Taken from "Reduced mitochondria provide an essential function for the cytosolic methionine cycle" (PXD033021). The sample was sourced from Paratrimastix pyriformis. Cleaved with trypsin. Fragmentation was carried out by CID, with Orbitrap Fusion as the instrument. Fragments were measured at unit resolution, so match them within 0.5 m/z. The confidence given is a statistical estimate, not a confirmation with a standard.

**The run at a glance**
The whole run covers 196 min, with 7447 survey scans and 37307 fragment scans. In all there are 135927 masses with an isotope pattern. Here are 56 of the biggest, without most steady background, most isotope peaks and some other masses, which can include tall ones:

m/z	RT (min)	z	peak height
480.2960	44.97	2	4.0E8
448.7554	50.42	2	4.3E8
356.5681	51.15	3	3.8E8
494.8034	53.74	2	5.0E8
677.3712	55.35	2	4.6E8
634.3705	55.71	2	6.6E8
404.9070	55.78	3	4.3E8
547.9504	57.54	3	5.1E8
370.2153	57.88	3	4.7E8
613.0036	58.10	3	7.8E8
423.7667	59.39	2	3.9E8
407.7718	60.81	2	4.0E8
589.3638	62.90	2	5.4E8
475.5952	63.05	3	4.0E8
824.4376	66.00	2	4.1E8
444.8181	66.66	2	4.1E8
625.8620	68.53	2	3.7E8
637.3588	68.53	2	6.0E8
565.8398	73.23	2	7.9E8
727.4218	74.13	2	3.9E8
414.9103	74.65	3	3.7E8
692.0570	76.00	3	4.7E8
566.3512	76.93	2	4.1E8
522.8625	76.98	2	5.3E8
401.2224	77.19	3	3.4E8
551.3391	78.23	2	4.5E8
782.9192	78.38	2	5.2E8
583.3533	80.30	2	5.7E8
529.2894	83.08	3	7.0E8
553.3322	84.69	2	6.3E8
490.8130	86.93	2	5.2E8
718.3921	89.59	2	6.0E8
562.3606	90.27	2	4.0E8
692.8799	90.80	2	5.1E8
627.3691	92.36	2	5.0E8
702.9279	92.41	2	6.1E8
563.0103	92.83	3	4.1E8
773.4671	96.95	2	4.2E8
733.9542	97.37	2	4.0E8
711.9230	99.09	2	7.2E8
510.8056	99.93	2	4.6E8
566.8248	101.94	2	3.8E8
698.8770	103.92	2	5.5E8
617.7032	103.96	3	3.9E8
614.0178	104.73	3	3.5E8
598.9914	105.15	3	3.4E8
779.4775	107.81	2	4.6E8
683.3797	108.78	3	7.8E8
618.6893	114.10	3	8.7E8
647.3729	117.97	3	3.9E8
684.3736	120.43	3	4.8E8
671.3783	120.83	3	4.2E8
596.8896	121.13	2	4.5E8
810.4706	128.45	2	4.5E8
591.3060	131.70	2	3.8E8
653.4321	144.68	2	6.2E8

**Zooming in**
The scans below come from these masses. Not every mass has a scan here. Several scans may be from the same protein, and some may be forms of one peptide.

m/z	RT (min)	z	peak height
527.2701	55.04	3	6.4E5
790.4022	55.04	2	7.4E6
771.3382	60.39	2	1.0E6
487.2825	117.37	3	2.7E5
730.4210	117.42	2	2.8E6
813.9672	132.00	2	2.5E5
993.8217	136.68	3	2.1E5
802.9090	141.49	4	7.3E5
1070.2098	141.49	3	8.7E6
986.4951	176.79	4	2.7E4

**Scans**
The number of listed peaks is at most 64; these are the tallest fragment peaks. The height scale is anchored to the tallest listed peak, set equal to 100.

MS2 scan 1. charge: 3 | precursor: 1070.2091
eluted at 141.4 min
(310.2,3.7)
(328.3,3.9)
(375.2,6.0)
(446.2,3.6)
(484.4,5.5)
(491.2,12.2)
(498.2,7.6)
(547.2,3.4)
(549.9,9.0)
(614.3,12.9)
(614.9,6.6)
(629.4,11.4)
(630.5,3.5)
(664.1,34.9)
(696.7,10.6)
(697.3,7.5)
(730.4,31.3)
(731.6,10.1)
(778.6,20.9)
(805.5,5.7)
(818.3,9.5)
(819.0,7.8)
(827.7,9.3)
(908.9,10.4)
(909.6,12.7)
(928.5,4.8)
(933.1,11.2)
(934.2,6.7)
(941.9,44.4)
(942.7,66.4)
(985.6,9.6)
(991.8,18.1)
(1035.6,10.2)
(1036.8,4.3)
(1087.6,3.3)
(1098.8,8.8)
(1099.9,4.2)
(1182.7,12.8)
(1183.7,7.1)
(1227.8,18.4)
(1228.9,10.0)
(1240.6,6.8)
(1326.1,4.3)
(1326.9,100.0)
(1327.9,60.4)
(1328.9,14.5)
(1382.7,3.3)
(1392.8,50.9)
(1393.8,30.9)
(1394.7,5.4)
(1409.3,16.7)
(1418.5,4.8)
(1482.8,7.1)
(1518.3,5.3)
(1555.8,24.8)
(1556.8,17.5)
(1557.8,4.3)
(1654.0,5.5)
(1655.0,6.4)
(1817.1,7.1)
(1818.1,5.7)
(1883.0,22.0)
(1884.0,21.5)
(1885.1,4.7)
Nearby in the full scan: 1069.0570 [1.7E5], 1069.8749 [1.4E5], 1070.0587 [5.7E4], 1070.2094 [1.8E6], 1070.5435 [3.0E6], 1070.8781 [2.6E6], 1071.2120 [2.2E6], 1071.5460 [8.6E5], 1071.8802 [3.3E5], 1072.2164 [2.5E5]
Peak identities: 375.2 [y3], 805.5 [y7], 1035.6 [y9], 1182.7 [y10], 1392.8 [y12], 1555.8 [y13], 778.6 [y13 2+], 1883.0 [y16], 941.9 [y16 2+], 991.8 [y17 2+], 629.4 [b4], 730.4 [b5], 928.5 [b7], 985.6 [b8], 1098.8 [b9], 549.9 [b9 2+], 1227.8 [b10], 1326.9 [b11], 664.1 [b11 2+], 1654.0 [b14], 1817.1 [b15], 908.9 [b15 2+], 1087.6 [b18 2+], 933.1 [y16-H2O 2+], 827.7 [b14 2+ or b6], 630.5 [b4 isotope], 731.6 [b5 isotope], 1036.8 [y9 isotope], 1099.9 [b9 isotope], 1183.7 [y10 isotope], 1228.9 [b10 isotope], 1327.9 [b11 isotope], 1393.8 [y12 isotope], 1556.8 [y13 isotope], 1655.0 [b14 isotope], 1818.1 [b15 isotope], 1884.0 [y16 isotope]
Peptide call: [TMT6plex]-TQGLTPTGIEVPTEYPIFTEEETAEAR
Assignment confidence: 0.99

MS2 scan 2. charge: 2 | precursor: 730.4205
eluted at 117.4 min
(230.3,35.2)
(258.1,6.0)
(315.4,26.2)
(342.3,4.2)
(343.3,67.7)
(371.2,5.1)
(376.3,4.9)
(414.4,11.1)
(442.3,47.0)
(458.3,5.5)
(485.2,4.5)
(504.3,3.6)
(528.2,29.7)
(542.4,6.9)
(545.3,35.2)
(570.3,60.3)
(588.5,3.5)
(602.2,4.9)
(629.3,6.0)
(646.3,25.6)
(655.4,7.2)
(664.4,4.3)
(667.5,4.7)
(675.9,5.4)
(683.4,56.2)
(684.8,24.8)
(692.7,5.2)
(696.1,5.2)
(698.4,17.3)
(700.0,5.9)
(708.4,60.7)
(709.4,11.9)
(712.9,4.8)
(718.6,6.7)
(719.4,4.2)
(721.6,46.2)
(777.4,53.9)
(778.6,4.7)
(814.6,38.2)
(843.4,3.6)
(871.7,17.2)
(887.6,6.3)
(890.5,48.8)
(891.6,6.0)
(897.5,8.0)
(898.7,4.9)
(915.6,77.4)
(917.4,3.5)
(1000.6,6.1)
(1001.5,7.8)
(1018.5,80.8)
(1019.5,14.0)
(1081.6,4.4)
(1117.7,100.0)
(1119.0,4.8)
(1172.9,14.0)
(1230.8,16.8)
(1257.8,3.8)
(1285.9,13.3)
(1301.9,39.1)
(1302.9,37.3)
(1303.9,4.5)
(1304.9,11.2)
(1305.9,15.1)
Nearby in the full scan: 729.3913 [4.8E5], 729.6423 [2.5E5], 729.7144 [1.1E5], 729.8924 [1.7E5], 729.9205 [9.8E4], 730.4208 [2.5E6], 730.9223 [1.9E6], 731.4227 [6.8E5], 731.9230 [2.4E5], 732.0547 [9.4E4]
Peak identities: 545.3 [y4], 646.3 [y5], 777.4 [y6], 890.5 [y7], 1018.5 [y8], 1117.7 [y9], 343.3 [b1], 442.3 [b2], 570.3 [b3], 683.4 [b4], 814.6 [b5], 915.6 [b6], 1285.9 [b9], 528.2 [y4-NH3], 629.3 [y5-NH3], 1000.6 [y8-H2O], 1001.5 [y8-NH3], 897.5 [b6-H2O], 315.4 [a1], 414.4 [a2], 542.4 [a3], 655.4 [a4], 887.6 [a6], 1257.8 [a9], 721.6 [prec-H2O 2+], 891.6 [y7 isotope], 1019.5 [y8 isotope]
Peptide call: [TMT6plex]-LVQIMTPC[Carbamidomethyl]LR
Assignment confidence: 0.99

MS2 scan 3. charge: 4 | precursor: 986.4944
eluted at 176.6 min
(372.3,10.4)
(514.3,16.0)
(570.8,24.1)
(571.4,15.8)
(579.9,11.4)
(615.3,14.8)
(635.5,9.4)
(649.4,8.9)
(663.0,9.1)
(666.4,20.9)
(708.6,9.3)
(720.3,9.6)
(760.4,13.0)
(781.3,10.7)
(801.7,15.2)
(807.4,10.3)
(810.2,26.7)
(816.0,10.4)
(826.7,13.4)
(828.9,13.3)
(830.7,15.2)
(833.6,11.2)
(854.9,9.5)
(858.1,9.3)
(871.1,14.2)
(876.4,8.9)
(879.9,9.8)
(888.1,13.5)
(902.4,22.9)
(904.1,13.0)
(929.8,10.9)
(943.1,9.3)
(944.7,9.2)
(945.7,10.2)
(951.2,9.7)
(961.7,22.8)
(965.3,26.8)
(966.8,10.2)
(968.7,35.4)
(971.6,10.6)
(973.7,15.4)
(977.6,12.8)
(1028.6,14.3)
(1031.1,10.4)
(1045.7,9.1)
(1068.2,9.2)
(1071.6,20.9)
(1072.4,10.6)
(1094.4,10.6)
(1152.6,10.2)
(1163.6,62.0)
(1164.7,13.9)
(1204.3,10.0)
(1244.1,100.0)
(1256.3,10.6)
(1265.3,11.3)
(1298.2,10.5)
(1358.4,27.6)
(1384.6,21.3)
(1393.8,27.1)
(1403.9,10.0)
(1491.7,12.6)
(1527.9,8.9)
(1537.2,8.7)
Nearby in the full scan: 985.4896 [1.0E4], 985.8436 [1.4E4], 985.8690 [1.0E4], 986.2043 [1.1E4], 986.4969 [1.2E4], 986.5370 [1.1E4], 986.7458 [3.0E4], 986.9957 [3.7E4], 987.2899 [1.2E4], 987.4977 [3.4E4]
Peak identities: -
Peptide call: not identified

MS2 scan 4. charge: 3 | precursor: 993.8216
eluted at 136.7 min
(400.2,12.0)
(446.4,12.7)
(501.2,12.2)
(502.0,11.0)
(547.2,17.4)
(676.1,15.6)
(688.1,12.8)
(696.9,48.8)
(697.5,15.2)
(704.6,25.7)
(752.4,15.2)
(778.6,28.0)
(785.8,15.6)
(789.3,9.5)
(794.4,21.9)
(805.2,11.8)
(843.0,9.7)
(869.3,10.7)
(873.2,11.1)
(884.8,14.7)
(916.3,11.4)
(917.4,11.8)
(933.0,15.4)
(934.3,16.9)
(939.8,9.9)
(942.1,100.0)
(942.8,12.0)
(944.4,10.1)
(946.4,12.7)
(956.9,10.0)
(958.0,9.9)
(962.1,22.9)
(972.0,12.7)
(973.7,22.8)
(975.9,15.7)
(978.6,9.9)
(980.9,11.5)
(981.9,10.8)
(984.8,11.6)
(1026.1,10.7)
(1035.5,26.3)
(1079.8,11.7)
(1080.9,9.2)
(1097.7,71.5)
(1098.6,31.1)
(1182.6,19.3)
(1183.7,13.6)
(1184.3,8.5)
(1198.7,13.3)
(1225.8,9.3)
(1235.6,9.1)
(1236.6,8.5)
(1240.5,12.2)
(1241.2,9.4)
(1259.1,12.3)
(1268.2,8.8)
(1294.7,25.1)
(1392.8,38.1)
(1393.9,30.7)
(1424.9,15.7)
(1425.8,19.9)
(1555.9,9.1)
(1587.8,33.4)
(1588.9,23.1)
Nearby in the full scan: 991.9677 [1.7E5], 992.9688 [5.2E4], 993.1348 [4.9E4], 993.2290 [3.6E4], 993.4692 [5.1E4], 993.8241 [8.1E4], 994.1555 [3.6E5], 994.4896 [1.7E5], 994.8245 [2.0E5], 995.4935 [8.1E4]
Against scan 1, the neutral mass is about 229.16 Da lighter. Recurring here: that scan's y7, y9, y10, y12, y13, y13 2+ and y16 2+. Shifted by that mass: scan 1's b4 to 400.2, b5 to 501.2, b11 to 1097.7, b14 to 1424.9, b15 to 1587.8.
Peak identities: 446.4 [y4], 547.2 [y5], 805.2 [y7], 934.3 [y8], 1035.5 [y9], 1182.6 [y10], 1392.8 [y12], 696.9 [y12 2+], 1555.9 [y13], 778.6 [y13 2+], 942.1 [y16 2+], 1240.5 [y22 2+], 400.2 [b4], 501.2 [b5], 1097.7 [b11], 1424.9 [b14], 1587.8 [b15], 794.4 [b15 2+], 917.4 [y8-NH3], 843.0 [y14 2+ or b16 2+], 1098.6 [b11 isotope], 1183.7 [y10 isotope], 1393.9 [y12 isotope], 1588.9 [b15 isotope]
Peptide call: TQGLTPTGIEVPTEYPIFTEEETAEAR
Assignment confidence: 0.99

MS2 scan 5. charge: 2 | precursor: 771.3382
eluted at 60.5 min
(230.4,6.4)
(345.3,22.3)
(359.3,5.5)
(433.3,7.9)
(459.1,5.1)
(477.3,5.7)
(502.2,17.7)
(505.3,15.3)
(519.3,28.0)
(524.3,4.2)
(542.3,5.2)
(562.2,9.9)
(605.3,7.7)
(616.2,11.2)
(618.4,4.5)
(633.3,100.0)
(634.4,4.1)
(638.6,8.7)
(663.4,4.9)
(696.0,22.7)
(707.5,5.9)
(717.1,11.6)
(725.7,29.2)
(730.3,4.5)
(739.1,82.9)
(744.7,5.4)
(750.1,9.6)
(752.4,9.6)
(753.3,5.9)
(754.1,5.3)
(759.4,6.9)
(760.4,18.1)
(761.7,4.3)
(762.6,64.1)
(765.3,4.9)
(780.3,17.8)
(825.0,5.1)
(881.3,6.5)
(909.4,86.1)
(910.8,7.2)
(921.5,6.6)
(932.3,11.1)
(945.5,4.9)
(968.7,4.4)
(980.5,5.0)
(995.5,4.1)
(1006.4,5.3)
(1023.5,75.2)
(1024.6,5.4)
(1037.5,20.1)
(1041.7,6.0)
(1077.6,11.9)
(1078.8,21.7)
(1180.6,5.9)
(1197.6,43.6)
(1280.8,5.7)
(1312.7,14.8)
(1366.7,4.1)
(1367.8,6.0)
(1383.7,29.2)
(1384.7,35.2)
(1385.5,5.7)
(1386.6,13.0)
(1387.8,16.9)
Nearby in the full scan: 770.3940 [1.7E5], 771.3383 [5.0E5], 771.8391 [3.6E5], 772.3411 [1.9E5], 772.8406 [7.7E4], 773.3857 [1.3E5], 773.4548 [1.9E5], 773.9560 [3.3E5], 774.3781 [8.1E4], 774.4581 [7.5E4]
Peak identities: 519.3 [y4], 909.4 [y7], 980.5 [y8], 1037.5 [y9], 1197.6 [y10], 345.3 [b1], 505.3 [b2], 562.2 [b3], 780.3 [b5], 1023.5 [b7], 502.2 [y4-NH3], 616.2 [y5-NH3], 1180.6 [y10-NH3], 1006.4 [b7-NH3], 477.3 [a2], 605.3 [a4], 752.4 [a5], 995.5 [a7], 633.3 [y5 or b4], 762.6 [prec-H2O 2+], 1024.6 [b7 isotope]
Peptide call: [TMT6plex]-DC[Carbamidomethyl]GAFENPC[Carbamidomethyl]SR
Assignment confidence: 0.99

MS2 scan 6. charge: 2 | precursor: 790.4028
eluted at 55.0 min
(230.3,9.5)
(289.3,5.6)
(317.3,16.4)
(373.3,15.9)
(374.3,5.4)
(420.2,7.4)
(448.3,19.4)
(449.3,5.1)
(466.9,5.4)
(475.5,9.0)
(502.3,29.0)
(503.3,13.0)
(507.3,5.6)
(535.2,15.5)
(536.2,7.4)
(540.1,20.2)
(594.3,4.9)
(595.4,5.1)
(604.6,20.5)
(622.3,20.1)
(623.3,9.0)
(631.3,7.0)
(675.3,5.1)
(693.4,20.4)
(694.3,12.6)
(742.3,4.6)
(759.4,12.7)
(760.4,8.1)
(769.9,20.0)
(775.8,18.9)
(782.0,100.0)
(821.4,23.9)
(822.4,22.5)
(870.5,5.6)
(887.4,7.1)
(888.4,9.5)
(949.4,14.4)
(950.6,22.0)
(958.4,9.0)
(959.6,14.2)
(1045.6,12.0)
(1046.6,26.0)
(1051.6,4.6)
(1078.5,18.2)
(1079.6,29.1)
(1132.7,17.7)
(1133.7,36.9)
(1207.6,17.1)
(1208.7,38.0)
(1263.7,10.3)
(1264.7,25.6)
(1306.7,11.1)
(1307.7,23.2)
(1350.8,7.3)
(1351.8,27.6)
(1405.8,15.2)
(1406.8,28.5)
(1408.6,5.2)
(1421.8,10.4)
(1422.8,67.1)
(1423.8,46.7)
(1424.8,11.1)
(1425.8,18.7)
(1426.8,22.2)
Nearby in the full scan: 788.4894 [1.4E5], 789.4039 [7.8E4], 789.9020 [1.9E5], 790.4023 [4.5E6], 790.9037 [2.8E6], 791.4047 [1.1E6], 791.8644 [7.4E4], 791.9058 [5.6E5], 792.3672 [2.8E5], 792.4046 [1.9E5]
Peak identities: 373.3 [y3], 502.3 [y4], 631.3 [y5], 759.4 [y6], 887.4 [y7], 958.4 [y8], 1045.6 [y9], 1132.7 [y10], 1263.7 [y11], 317.3 [b1], 448.3 [b2], 535.2 [b3], 622.3 [b4], 693.4 [b5], 821.4 [b6], 949.4 [b7], 1078.5 [b8], 1207.6 [b9], 1306.7 [b10], 1405.8 [b11], 742.3 [y6-NH3], 870.5 [y7-NH3], 675.3 [b5-H2O], 289.3 [a1], 420.2 [a2], 507.3 [a3], 594.3 [a4], 374.3 [y3 isotope], 449.3 [b2 isotope], 503.3 [y4 isotope], 536.2 [b3 isotope], 623.3 [b4 isotope], 760.4 [y6 isotope]
Peptide call: [TMT6plex]-SMSSAQQEEVVR
Assignment confidence: 0.99

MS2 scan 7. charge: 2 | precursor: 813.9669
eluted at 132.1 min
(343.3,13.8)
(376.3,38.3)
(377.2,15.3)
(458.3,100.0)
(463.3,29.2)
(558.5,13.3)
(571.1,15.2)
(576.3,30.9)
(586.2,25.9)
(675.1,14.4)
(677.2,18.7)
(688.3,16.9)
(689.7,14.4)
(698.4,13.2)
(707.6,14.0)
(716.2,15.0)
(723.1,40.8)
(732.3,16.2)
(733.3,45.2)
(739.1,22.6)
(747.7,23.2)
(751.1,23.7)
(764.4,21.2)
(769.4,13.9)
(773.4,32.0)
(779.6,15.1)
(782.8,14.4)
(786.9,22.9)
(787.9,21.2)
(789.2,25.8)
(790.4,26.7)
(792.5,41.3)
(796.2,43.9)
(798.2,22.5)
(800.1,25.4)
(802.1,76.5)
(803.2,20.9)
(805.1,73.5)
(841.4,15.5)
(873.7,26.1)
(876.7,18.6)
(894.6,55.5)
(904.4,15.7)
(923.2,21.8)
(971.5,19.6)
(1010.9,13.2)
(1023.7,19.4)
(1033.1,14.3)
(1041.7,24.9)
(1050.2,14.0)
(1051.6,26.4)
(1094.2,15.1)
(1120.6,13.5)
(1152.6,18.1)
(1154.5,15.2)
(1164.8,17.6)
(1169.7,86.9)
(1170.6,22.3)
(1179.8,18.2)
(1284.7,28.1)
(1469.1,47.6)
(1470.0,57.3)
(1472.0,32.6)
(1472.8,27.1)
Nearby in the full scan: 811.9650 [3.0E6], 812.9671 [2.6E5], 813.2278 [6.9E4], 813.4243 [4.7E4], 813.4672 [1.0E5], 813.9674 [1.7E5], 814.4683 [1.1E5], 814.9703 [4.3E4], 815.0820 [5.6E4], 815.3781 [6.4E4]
Peak identities: 376.3 [y1], 463.3 [y2], 576.3 [y3], 894.6 [y6], 1041.7 [y7], 1169.7 [y8], 1284.7 [y9], 343.3 [b1], 458.3 [b2], 586.2 [b3], 733.3 [b4], 790.4 [b5], 904.4 [b6], 1051.6 [b7], 1164.8 [b8], 1152.6 [y8-NH3], 558.5 [a3 or y3-H2O], 805.1 [prec-H2O 2+], 1170.6 [y8 isotope]
Peptide call: [TMT6plex]-LDQFGNFLSK[TMT6plex]
Assignment confidence: 0.99

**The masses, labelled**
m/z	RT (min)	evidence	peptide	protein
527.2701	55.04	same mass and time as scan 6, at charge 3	[TMT6plex]-SMSSAQQEEVVR	Ion-transporting P-type ATPase (A0ABQ8UTK7)
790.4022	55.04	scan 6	[TMT6plex]-SMSSAQQEEVVR	Ion-transporting P-type ATPase (A0ABQ8UTK7)
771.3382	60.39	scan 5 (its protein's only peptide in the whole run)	[TMT6plex]-DC[Carbamidomethyl]GAFENPC[Carbamidomethyl]SR	Serine/threonine-protein kinase EDR1 (A0ABQ8UV07) (rests on one peptide)
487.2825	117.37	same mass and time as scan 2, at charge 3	[TMT6plex]-LVQIMTPC[Carbamidomethyl]LR	Ion-transporting P-type ATPase (A0ABQ8UTK7)
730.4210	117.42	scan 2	[TMT6plex]-LVQIMTPC[Carbamidomethyl]LR	Ion-transporting P-type ATPase (A0ABQ8UTK7)
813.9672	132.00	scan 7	[TMT6plex]-LDQFGNFLSK[TMT6plex]	Ion-transporting P-type ATPase (A0ABQ8UTK7)
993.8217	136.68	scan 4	TQGLTPTGIEVPTEYPIFTEEETAEAR	Calponin-homology (CH) domain-containing protein (A0ABQ8UUW7)
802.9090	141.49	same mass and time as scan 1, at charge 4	[TMT6plex]-TQGLTPTGIEVPTEYPIFTEEETAEAR	Calponin-homology (CH) domain-containing protein (A0ABQ8UUW7)
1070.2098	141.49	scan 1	[TMT6plex]-TQGLTPTGIEVPTEYPIFTEEETAEAR	Calponin-homology (CH) domain-containing protein (A0ABQ8UUW7)
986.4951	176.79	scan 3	not assigned	-

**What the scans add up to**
- Scans 2, 6 and 7: 3 peptides of Ion-transporting P-type ATPase (PAPYR_1106, A0ABQ8UTK7). These scans cover residues 169-178, 256-265 and 758-769 of its 1098 residues.